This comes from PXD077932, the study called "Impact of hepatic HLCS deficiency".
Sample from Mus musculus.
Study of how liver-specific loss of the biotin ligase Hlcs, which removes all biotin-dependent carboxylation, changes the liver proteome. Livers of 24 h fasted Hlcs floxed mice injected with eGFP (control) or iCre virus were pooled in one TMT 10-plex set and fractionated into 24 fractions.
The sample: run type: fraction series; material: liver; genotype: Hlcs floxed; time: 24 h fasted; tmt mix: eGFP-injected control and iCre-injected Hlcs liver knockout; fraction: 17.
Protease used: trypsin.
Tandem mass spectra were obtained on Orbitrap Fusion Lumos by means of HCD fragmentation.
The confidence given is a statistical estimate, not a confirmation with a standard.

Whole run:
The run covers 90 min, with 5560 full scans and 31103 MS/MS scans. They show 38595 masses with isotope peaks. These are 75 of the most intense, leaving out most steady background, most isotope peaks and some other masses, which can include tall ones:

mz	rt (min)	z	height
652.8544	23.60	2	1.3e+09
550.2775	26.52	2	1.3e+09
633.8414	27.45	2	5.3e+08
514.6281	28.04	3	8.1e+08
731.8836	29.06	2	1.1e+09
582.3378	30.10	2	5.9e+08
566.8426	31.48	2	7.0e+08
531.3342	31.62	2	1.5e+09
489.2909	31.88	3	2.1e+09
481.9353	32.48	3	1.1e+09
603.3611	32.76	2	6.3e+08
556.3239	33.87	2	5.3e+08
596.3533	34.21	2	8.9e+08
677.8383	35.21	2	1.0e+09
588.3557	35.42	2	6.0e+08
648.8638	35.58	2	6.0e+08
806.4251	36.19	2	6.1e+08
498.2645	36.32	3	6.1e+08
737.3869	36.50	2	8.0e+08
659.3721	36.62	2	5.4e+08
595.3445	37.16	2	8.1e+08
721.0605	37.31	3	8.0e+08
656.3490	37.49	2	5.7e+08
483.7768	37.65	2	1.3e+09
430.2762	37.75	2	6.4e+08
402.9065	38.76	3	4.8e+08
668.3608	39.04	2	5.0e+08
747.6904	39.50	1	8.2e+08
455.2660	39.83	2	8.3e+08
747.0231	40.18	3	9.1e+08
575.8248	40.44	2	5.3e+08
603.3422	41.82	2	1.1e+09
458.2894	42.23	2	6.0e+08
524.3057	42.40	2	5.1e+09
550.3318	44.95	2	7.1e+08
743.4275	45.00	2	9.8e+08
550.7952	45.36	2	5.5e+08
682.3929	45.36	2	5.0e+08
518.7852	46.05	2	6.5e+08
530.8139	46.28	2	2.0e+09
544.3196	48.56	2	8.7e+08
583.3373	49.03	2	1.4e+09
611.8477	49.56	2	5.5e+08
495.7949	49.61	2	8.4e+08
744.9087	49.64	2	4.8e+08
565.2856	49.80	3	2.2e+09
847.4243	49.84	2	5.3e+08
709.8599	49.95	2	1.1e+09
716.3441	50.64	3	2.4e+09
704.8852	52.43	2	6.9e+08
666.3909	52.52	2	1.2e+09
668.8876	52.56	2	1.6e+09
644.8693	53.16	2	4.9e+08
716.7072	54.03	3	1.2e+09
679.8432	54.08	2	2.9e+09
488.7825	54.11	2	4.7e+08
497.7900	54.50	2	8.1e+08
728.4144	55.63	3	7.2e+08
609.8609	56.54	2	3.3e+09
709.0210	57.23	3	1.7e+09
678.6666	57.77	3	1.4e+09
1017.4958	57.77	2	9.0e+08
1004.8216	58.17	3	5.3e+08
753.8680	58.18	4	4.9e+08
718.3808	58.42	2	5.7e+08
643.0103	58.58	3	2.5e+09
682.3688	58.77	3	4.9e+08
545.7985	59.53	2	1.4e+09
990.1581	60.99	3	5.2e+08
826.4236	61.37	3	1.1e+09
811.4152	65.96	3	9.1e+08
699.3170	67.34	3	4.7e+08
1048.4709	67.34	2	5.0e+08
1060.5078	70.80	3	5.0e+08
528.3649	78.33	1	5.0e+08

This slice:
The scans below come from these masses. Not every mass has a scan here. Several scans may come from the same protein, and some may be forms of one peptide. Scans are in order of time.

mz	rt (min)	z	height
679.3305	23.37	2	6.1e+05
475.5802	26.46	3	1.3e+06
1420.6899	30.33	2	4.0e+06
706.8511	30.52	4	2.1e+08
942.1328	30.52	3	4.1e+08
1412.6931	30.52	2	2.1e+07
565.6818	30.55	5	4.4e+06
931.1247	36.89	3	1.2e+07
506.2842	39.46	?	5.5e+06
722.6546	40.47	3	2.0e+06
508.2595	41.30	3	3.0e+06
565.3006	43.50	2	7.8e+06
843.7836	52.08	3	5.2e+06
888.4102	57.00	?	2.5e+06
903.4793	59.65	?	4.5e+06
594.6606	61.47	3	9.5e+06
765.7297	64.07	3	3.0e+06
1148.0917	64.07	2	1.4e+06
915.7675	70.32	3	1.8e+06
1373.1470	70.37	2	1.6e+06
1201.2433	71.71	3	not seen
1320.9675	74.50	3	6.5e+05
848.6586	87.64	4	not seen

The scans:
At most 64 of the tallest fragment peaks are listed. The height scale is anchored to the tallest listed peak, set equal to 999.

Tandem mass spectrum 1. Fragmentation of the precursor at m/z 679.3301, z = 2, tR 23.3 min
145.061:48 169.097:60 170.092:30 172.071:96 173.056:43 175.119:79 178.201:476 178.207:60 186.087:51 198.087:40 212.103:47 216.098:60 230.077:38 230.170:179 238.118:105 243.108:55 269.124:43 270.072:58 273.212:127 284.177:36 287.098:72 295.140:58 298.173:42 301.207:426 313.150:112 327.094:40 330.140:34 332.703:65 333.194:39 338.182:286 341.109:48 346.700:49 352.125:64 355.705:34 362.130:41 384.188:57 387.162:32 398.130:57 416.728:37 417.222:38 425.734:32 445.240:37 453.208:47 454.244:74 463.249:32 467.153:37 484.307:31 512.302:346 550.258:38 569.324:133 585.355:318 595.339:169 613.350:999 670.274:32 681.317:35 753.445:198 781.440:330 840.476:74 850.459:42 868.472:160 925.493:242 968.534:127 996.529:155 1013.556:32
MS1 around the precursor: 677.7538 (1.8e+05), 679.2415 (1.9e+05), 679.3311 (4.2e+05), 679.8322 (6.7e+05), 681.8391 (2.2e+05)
Labelled peaks: 145.06 is int. SG, 169.10 is int. PA, 172.07 is int. NG, 173.06 is y2-H2O, 186.09 is int. AN, 198.09 is int. NT-H2O, 212.10 is int. PN, 216.10 is int. NT, 230.08 is y3-H2O, 230.17 is intact tag, 243.11 is int. GAN, 273.21 is a1, 287.10 is int. NGD, 295.14 is int. PNT-H2O, 301.21 is b1, 313.15 is int. PNT, 330.14 is int. SGAN, 362.13 is y4, 384.19 is int. NTPA, 484.31 is a3, 512.30 is b3, 585.36 is a4, 595.34 is b4-H2O, 613.35 is b4, 753.45 is a6, 781.44 is b6, 840.48 is a7, 850.46 is b7-H2O, 868.47 is b7, 925.49 is b8, 968.53 is a9, 996.53 is b9
Proposed peptides:
1. [TMT6plex]-APNTPASGANGDG (firm, 99%)

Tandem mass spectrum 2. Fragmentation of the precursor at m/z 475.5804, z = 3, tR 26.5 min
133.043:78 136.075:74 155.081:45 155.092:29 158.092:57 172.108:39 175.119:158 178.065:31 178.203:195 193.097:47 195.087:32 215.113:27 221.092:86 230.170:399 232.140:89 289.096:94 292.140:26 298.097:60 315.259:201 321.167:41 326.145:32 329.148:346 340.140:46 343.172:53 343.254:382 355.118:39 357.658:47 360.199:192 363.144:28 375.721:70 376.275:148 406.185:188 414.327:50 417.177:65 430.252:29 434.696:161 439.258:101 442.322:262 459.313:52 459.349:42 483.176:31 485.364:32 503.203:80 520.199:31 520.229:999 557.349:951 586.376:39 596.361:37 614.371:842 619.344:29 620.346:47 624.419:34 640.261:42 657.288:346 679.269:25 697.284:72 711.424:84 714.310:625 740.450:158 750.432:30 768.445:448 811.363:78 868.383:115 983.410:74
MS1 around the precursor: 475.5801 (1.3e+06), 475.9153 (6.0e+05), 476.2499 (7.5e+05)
Labelled peaks: 133.04 is imm. C(cam), 155.08 is int. GP, 158.09 is y1-NH3, 175.12 is y1, 195.09 is int. GH, 215.11 is y2-NH3, 230.17 is intact tag, 232.14 is y2, 289.10 is int. C[Carbamidomethyl]Q, 292.14 is int. PGH, 298.10 is int. HC[Carbamidomethyl], 315.26 is a1, 329.15 is y5(2+), 343.17 is y3-NH3, 343.25 is b1, 355.12 is int. GHC[Carbamidomethyl], 357.66 is y6(2+), 360.20 is y3, 406.19 is y7(2+), 414.33 is a2, 434.70 is y8(2+), 442.32 is b2, 483.18 is int. GHC[Carbamidomethyl]Q, 503.20 is y4-NH3, 520.23 is y4, 557.35 is b3, 586.38 is a4, 596.36 is b4-H2O, 614.37 is b4, 640.26 is y5-NH3, 657.29 is y5, 697.28 is y6-NH3, 711.42 is b5, 714.31 is y6, 740.45 is a6, 750.43 is b6-H2O, 768.45 is b6, 811.36 is y7, 868.38 is y8, 983.41 is y9
Proposed peptides:
1. [TMT6plex]-LVDGPGHC[Carbamidomethyl]QGR (firm, 99%)

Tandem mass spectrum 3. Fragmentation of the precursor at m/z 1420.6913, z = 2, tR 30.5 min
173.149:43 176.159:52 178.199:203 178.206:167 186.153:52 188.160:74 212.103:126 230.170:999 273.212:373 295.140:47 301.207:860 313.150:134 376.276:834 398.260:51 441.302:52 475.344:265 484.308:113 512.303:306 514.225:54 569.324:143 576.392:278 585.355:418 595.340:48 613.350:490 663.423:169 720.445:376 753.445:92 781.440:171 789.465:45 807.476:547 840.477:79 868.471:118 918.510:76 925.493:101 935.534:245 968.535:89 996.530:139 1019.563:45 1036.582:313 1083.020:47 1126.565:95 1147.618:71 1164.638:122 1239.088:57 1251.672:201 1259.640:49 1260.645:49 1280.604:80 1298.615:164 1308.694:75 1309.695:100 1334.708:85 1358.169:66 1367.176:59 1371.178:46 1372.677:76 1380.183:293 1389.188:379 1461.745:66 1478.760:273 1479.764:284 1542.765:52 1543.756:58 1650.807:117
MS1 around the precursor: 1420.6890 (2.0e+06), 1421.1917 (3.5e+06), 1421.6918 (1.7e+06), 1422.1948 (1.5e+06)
Labelled peaks: no assignments
Proposed peptides: none found

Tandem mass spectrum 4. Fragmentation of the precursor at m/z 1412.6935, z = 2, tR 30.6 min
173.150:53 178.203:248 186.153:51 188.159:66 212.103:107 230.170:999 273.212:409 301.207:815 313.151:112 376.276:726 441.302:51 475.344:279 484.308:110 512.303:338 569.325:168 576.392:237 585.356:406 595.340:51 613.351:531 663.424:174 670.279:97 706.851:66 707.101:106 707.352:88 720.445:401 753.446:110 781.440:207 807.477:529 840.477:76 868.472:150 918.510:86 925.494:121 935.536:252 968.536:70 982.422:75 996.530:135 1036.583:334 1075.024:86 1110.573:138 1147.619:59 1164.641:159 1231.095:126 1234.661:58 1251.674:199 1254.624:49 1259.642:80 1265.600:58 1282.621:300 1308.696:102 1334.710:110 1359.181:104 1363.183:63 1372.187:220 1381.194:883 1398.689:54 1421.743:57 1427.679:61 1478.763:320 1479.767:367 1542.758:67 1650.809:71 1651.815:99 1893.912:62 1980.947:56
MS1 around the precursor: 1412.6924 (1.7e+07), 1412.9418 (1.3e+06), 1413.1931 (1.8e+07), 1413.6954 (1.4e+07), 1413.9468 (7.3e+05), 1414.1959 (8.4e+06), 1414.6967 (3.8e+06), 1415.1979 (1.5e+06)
Against scan 1, this peptide measures about 1466.73 Da heavier. Shared peaks include scan 1's b1, b3, b4, b6, b7, b8 and b9.
Labelled peaks: 212.10 is int. PN, 230.17 is intact tag, 273.21 is a1, 301.21 is b1, 313.15 is int. PNT, 376.28 is y1, 475.34 is y2, 484.31 is a3, 512.30 is b3, 576.39 is y3, 585.36 is a4, 595.34 is b4-H2O, 613.35 is b4, 663.42 is y4, 720.45 is y5, 753.45 is a6, 781.44 is b6, 807.48 is y6, 840.48 is a7, 868.47 is b7, 918.51 is y7-NH3, 925.49 is b8, 935.54 is y7, 968.54 is a9, 996.53 is b9, 1036.58 is y8, 1110.57 is b10, 1147.62 is y9-NH3, 1164.64 is y9, 1251.67 is y10, 1254.62 is a12, 1265.60 is b12-NH3, 1282.62 is b12, 1334.71 is y11-CH4SO, 1421.74 is y12-CH4SO, 1478.76 is y13-CH4SO, 1479.77 is y13-CH4SO+i, 1542.76 is y13, 1650.81 is y15-CH4SO, 1651.82 is y15-CH4SO+i
Proposed peptides:
1. [TMT6plex]-APNTPASGANGDGSM[Oxidation]SQTQSGSTVK[TMT6plex] (firm, 99%)

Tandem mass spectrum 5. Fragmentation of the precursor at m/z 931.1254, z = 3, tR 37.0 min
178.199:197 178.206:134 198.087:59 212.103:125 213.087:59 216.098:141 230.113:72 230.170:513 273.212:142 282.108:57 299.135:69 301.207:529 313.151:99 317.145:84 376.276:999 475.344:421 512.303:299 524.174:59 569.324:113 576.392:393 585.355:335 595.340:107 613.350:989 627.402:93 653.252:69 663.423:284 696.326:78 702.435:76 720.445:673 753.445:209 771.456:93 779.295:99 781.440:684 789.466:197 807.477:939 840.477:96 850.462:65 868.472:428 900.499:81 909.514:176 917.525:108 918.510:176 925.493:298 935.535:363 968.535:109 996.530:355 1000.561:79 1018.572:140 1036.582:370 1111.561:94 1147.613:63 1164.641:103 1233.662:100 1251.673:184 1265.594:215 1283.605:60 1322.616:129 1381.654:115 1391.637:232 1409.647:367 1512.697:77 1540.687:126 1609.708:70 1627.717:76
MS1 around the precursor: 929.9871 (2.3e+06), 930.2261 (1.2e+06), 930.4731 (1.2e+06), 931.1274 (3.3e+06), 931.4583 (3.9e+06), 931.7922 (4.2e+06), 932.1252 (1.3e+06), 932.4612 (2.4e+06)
Against scan 4, this peptide measures about 33.02 Da lighter. The peaks in common include that scan's y3, y4, y5, y6, y7, y8, y9 and y10.
Labelled peaks: 198.09 is int. NT-H2O, 212.10 is int. PN, 216.10 is int. NT, 230.11 is int. QT, 230.17 is intact tag, 273.21 is a1, 299.14 is int. SQT-H2O, 301.21 is b1, 313.15 is int. PNT, 317.15 is int. SQT, 376.28 is y1, 475.34 is y2, 512.30 is b3, 576.39 is y3, 585.36 is a4, 595.34 is b4-H2O, 613.35 is b4, 663.42 is y4, 702.44 is y5-H2O, 720.45 is y5, 753.45 is a6, 781.44 is b6, 789.47 is y6-H2O, 807.48 is y6, 840.48 is a7, 850.46 is b7-H2O, 868.47 is b7, 917.53 is y7-H2O, 918.51 is y7-NH3, 925.49 is b8, 935.54 is y7, 968.54 is a9, 996.53 is b9, 1018.57 is y8-H2O, 1036.58 is y8, 1147.61 is y9-NH3, 1164.64 is y9, 1233.66 is y10-H2O, 1251.67 is y10, 1265.59 is b12, 1322.62 is b13, 1381.65 is a14, 1391.64 is b14-H2O, 1409.65 is b14, 1512.70 is a15, 1540.69 is b15, 1609.71 is b16-H2O, 1627.72 is b16
Proposed peptides:
1. [TMT6plex]-APNTPASGAN[Ammonia-loss]GDGSMSQTQSGSTVK[TMT6plex] (fair, 70%)
2. another sequence or form (speculative, 30%)

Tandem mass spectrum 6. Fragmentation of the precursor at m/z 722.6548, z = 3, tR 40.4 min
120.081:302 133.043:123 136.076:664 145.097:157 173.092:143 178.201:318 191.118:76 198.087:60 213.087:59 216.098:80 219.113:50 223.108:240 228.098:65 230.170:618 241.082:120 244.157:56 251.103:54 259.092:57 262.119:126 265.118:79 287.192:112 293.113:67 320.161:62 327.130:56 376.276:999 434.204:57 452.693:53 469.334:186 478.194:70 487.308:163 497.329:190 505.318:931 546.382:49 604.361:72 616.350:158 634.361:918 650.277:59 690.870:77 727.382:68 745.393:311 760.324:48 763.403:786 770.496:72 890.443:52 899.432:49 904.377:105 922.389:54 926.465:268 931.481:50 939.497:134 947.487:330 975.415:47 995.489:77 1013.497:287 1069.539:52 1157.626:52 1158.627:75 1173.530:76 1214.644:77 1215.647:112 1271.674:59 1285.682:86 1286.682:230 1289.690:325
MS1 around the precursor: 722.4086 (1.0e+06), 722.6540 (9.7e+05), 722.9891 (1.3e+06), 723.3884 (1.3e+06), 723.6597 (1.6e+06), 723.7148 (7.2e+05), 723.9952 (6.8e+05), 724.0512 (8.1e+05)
Labelled peaks: 120.08 is imm. F, 133.04 is imm. C(cam), 136.08 is imm. Y, 145.10 is a2, 173.09 is b2, 191.12 is int. AF-CO, 198.09 is int. NT-H2O, 216.10 is int. NT, 219.11 is int. AF, 223.11 is int. SY-CO, 230.17 is intact tag, 241.08 is int. EE-H2O, 244.16 is y2-H2O(2+), 251.10 is int. SY, 259.09 is int. EE, 262.12 is int. FN, 265.12 is int. YE-CO, 293.11 is int. YE, 320.16 is b3, 376.28 is y1, 434.20 is b4, 478.19 is int. FNTD, 487.31 is y2-H2O, 505.32 is y2, 616.35 is y3-H2O, 634.36 is y3, 650.28 is b6, 745.39 is y4-H2O, 760.32 is b7-H2O, 763.40 is y4, 904.38 is b9-H2O, 922.39 is b9, 926.47 is y5, 975.42 is b10-H2O, 995.49 is y6-H2O, 1013.50 is y6, 1173.53 is y7
Proposed peptides:
1. TAFNTDQGSAC[Carbamidomethyl]SYEEEK[TMT6plex] (firm, 99%)

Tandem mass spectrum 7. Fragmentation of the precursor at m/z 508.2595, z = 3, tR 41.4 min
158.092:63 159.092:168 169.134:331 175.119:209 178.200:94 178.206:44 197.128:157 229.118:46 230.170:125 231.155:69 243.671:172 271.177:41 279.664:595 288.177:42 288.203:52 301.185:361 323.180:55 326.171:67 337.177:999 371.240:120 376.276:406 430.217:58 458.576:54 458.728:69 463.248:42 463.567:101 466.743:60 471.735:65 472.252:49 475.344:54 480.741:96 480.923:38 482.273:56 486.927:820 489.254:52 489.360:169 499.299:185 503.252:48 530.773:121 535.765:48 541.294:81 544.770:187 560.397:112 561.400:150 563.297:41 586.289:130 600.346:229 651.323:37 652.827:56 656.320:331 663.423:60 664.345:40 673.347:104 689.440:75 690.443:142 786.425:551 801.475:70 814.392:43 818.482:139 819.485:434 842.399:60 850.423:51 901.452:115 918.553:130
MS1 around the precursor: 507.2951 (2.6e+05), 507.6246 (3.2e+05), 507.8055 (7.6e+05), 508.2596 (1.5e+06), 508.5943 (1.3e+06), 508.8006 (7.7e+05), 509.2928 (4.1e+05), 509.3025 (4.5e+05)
Labelled peaks: 158.09 is y1-NH3, 159.09 is imm. W, 175.12 is y1, 230.17 is intact tag, 271.18 is y2-NH3, 279.66 is b3(2+), 288.20 is y2, 337.18 is b4(2+), 371.24 is y3-CH4SO, 430.22 is b5(2+), 471.74 is b6-H2O(2+), 480.74 is b6(2+), 486.93 is precursor-CH4SO(3+), 499.30 is y4-CH4SO, 535.77 is b7-H2O(2+), 541.29 is b3-NH3, 544.77 is b7(2+), 563.30 is y4, 600.35 is y5-CH4SO, 656.32 is b4-NH3, 664.35 is y5, 673.35 is b4, 786.43 is y6-CH4SO, 842.40 is b5-NH3, 850.42 is y6, 901.45 is y7-CH4SO
Proposed peptides:
1. [TMT6plex]-RGDDWTQM[Oxidation]LR (firm, 99%)

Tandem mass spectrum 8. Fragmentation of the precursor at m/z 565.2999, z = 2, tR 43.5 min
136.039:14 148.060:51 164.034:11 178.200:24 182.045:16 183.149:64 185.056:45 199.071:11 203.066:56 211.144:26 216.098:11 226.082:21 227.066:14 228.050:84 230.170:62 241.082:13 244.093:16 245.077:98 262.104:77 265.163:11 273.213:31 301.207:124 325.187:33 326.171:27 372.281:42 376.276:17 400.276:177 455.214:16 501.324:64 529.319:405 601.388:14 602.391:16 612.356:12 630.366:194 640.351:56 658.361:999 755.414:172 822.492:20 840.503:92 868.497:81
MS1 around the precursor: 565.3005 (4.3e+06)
Labelled peaks: 148.06 is y1, 183.15 is int. PL-CO, 211.14 is int. PL, 230.17 is intact tag, 244.09 is y2-H2O, 245.08 is y2-NH3, 262.10 is y2, 273.21 is a1, 301.21 is b1, 325.19 is int. PLN, 372.28 is a2, 400.28 is b2, 455.21 is y4-NH3, 501.32 is a3, 529.32 is b3, 630.37 is a4, 640.35 is b4-H2O, 658.36 is b4, 755.41 is b5, 840.50 is a6, 868.50 is b6
Proposed peptides:
1. [TMT6plex]-AVEEPLNE (firm, 99%)

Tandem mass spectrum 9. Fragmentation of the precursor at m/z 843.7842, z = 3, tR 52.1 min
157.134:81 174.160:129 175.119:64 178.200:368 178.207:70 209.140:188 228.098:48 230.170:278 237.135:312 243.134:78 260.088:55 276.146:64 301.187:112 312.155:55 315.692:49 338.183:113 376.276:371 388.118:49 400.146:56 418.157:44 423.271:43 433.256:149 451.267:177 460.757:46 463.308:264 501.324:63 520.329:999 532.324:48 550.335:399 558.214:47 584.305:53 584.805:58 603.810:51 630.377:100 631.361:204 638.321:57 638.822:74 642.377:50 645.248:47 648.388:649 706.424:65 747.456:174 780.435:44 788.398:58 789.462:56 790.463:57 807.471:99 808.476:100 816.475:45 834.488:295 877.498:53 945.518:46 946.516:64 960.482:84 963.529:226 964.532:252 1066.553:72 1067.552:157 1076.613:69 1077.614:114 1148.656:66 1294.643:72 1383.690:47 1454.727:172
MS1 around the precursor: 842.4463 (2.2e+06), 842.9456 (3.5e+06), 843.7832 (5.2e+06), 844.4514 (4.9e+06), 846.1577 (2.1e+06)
Labelled peaks: 209.14 is a2, 230.17 is intact tag, 237.14 is b2, 243.13 is int. IE, 260.09 is int. SGD, 315.69 is y4-H2O(2+), 338.18 is b3, 376.28 is y1, 423.27 is a4, 433.26 is b4-H2O, 451.27 is b4, 463.31 is y2, 520.33 is y3, 532.32 is b5-H2O, 550.34 is b5, 584.31 is b12(2+), 584.81 is b12(2+)+i, 603.81 is b13-H2O(2+), 630.38 is y4-H2O, 631.36 is y4-NH3, 648.39 is y4, 706.42 is b7, 747.46 is y5, 789.46 is b8-H2O, 790.46 is b8-H2O+i, 807.47 is b8, 808.48 is b8+i, 816.48 is y6-H2O, 834.49 is y6, 945.52 is y7-H2O, 963.53 is y7, 964.53 is y7+i, 1066.55 is b11, 1076.61 is y8
Proposed peptides:
1. HVTIVVGTSGDTGSAAIESVQGSK[TMT6plex] (firm, 99%)

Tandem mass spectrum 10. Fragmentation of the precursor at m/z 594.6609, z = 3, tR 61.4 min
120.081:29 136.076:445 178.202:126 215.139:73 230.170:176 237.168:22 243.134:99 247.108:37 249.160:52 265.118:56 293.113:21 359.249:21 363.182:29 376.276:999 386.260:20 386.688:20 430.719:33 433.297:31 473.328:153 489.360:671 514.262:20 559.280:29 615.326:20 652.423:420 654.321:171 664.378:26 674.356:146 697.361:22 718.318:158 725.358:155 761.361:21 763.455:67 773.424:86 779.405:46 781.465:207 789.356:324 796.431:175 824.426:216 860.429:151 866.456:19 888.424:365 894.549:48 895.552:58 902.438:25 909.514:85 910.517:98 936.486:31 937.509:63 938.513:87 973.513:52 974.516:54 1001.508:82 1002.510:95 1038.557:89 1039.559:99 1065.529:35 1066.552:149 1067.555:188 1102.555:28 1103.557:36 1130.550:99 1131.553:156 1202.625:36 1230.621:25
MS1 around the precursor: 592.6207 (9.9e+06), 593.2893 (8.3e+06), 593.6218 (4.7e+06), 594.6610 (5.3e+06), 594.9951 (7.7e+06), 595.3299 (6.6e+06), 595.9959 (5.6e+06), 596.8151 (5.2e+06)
Labelled peaks: 136.08 is imm. Y, 215.14 is int. LE-CO, 230.17 is intact tag, 243.13 is int. LE, 265.12 is int. EY-CO, 293.11 is int. EY, 359.25 is y1-NH3, 376.28 is y1, 489.36 is y2, 514.26 is int. LRED, 652.42 is y3, 654.32 is b6-CH4SO, 718.32 is b6, 725.36 is b7-CH4SO, 761.36 is a7, 763.46 is y4-H2O, 781.47 is y4, 789.36 is b7, 824.43 is b8-CH4SO, 860.43 is a8, 888.42 is b8, 894.55 is y5, 937.51 is b9-CH4SO, 973.51 is a9, 974.52 is a9+i, 1001.51 is b9, 1002.51 is b9+i, 1066.55 is b10-CH4SO, 1067.56 is b10-CH4SO+i, 1102.56 is a10, 1103.56 is a10+i, 1130.55 is b10
Proposed peptides:
1. GM[Oxidation]LREDAVLEYLK[TMT6plex] (firm, 99%)

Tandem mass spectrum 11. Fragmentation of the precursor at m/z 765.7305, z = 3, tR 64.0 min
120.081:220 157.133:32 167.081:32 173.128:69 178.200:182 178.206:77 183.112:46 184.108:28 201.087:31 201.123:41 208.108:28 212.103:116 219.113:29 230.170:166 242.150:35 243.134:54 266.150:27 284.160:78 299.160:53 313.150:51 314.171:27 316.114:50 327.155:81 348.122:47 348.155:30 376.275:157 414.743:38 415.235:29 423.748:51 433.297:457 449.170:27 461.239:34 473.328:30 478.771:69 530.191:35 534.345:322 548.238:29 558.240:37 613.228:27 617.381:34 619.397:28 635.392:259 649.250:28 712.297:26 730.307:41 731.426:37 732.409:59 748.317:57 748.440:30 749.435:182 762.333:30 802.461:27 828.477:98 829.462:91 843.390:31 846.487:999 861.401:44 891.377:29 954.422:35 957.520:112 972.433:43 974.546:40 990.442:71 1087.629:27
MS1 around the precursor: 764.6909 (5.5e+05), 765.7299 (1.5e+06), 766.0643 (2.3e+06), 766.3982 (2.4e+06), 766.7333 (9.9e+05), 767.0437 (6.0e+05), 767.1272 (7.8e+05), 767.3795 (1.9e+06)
Labelled peaks: 120.08 is imm. F, 173.13 is a2, 183.11 is b2-H2O, 184.11 is int. PN-CO, 201.09 is int. AE, 201.12 is b2, 212.10 is int. PN, 219.11 is int. FA, 230.17 is intact tag, 242.15 is int. IQ, 243.13 is int. EL, 284.16 is b3-H2O, 313.15 is int. PNT, 314.17 is int. AEL, 316.11 is int. DAE, 348.12 is int. TMD, 348.16 is int. EFA, 376.28 is y1, 414.74 is y6-H2O(2+), 415.24 is y6-NH3(2+), 423.75 is y6(2+), 433.30 is y2, 449.17 is int. TTMD, 461.24 is int. LEFA, 478.77 is y7-H2O(2+), 534.35 is y3, 548.24 is b5, 617.38 is y4-H2O, 635.39 is y4, 730.31 is b7-H2O, 731.43 is y5-H2O, 732.41 is y5-NH3, 748.32 is b7, 749.44 is y5, 828.48 is y6-H2O, 829.46 is y6-NH3, 843.39 is b8-H2O, 846.49 is y6, 861.40 is b8, 957.52 is y7-NH3, 972.43 is b9-H2O, 974.55 is y7, 990.44 is b9, 1087.63 is y8
Proposed peptides:
1. VTTMDAELEFAIQPNTTGK[TMT6plex] (firm, 99%)

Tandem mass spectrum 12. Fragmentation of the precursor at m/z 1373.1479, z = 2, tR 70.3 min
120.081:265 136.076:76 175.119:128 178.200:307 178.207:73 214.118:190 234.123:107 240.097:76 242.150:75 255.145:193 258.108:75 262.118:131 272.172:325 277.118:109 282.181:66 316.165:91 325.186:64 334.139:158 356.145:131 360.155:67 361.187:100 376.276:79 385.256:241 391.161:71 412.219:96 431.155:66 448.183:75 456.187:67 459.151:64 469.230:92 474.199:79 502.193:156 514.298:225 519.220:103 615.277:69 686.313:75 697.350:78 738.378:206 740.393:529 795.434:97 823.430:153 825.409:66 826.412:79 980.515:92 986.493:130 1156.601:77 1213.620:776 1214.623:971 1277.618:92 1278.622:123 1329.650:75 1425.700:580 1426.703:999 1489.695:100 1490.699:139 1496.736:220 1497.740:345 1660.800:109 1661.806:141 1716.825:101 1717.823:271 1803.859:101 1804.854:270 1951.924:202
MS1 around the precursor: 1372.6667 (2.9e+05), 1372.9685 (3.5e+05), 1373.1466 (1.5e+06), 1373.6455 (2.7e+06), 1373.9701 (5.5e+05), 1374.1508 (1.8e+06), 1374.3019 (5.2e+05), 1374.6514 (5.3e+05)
Labelled peaks: 120.08 is imm. F, 136.08 is imm. Y, 175.12 is y1, 214.12 is b2, 240.10 is int. EGA-H2O, 242.15 is int. GAL, 255.15 is y2-NH3, 258.11 is int. EGA, 272.17 is y2, 334.14 is int. FEG, 356.15 is int. PEE, 361.19 is b3, 385.26 is y3, 391.16 is int. NFE, 448.18 is int. NFEG, 469.23 is int. PEEL, 514.30 is y4, 740.39 is y6, 823.43 is y7-CH4SO, 986.49 is y8-CH4SO, 1156.60 is y10-CH4SO, 1213.62 is y11-CH4SO, 1214.62 is y11-CH4SO+i, 1277.62 is y11, 1278.62 is y11+i, 1425.70 is y13-CH4SO, 1426.70 is y13-CH4SO+i, 1489.70 is y13, 1490.70 is y13+i, 1496.74 is y14-CH4SO, 1497.74 is y14-CH4SO+i, 1716.83 is y16-CH4SO, 1803.86 is y17-CH4SO
Proposed peptides:
1. VNFEGALFSGYAPDGGLYM[Oxidation]PEELPR (good, 90%)

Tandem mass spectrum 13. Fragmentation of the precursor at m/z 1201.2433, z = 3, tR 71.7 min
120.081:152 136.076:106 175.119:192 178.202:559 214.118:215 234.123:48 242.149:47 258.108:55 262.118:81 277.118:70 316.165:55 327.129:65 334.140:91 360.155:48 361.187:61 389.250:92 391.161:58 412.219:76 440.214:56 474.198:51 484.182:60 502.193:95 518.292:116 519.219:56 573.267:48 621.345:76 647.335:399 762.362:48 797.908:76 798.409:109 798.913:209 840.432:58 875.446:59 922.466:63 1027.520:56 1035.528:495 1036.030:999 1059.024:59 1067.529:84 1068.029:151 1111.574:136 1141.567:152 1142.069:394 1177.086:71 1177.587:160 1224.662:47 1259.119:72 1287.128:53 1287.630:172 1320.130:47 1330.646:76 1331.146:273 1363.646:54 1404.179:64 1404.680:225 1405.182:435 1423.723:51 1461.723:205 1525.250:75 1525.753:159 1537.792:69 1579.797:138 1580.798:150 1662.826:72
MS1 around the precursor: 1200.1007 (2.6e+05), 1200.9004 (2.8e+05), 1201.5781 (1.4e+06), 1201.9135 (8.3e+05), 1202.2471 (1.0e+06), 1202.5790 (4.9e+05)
Against scan 12, this peptide measures about 856.43 Da heavier. Recurring here: scan 12's b2, b3 and y1.
Labelled peaks: 120.08 is imm. F, 136.08 is imm. Y, 175.12 is y1, 214.12 is b2, 242.15 is int. GAL, 258.11 is int. EGA, 327.13 is int. PDGG, 334.14 is int. FEG, 361.19 is b3, 389.25 is y3, 391.16 is int. NFE, 440.21 is int. PDGGL, 518.29 is y4, 621.35 is y10(2+), 647.34 is y5, 762.36 is y6, 798.91 is y13(2+), 875.45 is y7, 1035.53 is y18-CH4SO(2+), 1036.03 is y18-CH4SO(2+)+i, 1067.53 is y18(2+), 1068.03 is y18(2+)+i, 1111.57 is y9-NH3, 1224.66 is y10-NH3, 1579.80 is y13-NH3, 1580.80 is y13-NH3+i
Proposed peptides:
1. VNFEGALFSGYAPDGGLYM[Oxidation]PEELPRLDEETLR (good, 90%)

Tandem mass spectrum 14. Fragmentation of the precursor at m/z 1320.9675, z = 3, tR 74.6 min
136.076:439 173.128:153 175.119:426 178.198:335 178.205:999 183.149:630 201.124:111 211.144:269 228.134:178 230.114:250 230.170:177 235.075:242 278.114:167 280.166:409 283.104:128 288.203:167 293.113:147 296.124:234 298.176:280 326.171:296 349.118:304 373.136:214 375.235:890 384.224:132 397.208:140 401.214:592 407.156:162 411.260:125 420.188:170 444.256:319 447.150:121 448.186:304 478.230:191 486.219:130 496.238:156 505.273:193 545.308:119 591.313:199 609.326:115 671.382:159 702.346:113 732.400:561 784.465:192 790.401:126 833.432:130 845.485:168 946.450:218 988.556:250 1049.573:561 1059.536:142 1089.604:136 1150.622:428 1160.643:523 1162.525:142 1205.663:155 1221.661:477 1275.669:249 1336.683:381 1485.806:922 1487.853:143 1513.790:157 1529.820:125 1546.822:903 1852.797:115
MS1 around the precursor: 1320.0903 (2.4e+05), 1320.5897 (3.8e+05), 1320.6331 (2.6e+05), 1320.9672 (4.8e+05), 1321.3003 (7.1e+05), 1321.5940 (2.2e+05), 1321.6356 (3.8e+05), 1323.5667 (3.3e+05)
Labelled peaks: no assignments
Proposed peptides: no confident match

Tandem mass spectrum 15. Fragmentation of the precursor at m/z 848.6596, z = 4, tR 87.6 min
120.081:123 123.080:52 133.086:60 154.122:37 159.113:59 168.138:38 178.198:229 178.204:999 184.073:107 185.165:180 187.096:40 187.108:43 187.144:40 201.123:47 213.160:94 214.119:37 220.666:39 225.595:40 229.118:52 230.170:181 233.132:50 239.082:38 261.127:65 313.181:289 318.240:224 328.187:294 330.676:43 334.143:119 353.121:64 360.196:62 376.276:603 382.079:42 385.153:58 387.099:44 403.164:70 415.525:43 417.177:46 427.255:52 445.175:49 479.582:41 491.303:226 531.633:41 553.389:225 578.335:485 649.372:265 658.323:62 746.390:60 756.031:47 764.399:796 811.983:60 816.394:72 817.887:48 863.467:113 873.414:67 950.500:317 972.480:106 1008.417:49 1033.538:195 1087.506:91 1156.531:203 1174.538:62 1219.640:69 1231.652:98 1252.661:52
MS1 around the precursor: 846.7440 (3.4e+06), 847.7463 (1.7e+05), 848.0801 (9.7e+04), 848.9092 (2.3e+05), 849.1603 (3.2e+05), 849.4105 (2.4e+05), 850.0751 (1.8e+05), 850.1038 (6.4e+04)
Labelled peaks: no assignments
Proposed peptides: not identified

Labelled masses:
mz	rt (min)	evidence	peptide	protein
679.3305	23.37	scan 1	[TMT6plex]-APNTPASGANGDG	Protease 1 (P15636) of Achromobacter lyticus, a contaminant
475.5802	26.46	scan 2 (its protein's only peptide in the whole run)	[TMT6plex]-LVDGPGHC[Carbamidomethyl]QGR	Cd5l (rests on one peptide)
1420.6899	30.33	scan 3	unknown	-
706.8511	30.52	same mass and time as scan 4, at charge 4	[TMT6plex]-APNTPASGANGDGSM[Oxidation]SQTQSGSTVK[TMT6plex]	Protease 1 (P15636) of Achromobacter lyticus, a contaminant
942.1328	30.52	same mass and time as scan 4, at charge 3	[TMT6plex]-APNTPASGANGDGSM[Oxidation]SQTQSGSTVK[TMT6plex]	Protease 1 (P15636) of Achromobacter lyticus, a contaminant
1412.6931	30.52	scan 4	[TMT6plex]-APNTPASGANGDGSM[Oxidation]SQTQSGSTVK[TMT6plex]	Protease 1 (P15636) of Achromobacter lyticus, a contaminant
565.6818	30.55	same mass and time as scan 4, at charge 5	[TMT6plex]-APNTPASGANGDGSM[Oxidation]SQTQSGSTVK[TMT6plex]	Protease 1 (P15636) of Achromobacter lyticus, a contaminant
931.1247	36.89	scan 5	[TMT6plex]-APNTPASGAN[Ammonia-loss]GDGSMSQTQSGSTVK[TMT6plex] (uncertain)	Protease 1 (P15636) of Achromobacter lyticus, a contaminant, if the peptide is right
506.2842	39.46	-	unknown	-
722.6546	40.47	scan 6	TAFNTDQGSAC[Carbamidomethyl]SYEEEK[TMT6plex]	Cd47
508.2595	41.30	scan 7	[TMT6plex]-RGDDWTQM[Oxidation]LR	Thnsl2
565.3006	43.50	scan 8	[TMT6plex]-AVEEPLNE	Cd47
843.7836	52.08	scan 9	HVTIVVGTSGDTGSAAIESVQGSK[TMT6plex]	Thnsl2
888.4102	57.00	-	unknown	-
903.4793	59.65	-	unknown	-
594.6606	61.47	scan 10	GM[Oxidation]LREDAVLEYLK[TMT6plex]	Msn
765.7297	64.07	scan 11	VTTMDAELEFAIQPNTTGK[TMT6plex]	Msn (or a close relative)
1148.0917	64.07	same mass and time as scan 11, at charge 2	VTTMDAELEFAIQPNTTGK[TMT6plex]	Msn (or a close relative)
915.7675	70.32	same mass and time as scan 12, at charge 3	VNFEGALFSGYAPDGGLYM[Oxidation]PEELPR	Thnsl2
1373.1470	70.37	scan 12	VNFEGALFSGYAPDGGLYM[Oxidation]PEELPR	Thnsl2
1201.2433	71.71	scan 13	VNFEGALFSGYAPDGGLYM[Oxidation]PEELPRLDEETLR	Thnsl2
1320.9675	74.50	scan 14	unknown	-
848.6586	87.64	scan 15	unknown	-

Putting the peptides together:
- Scans 1 and 4: 2 peptides of Protease 1 (P15636, Achromobacter lyticus), a common contaminant. These scans cover residues 287-311 of its 653 residues. Scan 5 may belong here too.
- Scans 6 and 8: 2 peptides of CD47 antigen (Rh-related antigen, integrin-associated signal transducer) (Cd47, A0A2R8VI94). These scans cover residues 78-94 and 271-278 of its 278 residues.
- Scans 7, 9, 12 and 13: 4 peptides of Threonine synthase-like 2 (Thnsl2, Q80W22). These scans cover residues 13-44, 134-157 and 455-464 of its 483 residues.
- Scans 10 and 11: 2 peptides of Moesin (Msn, P26041). These scans cover residues 9-27 and 181-193 of its 577 residues. 1 of the peptides could also come from a close relative.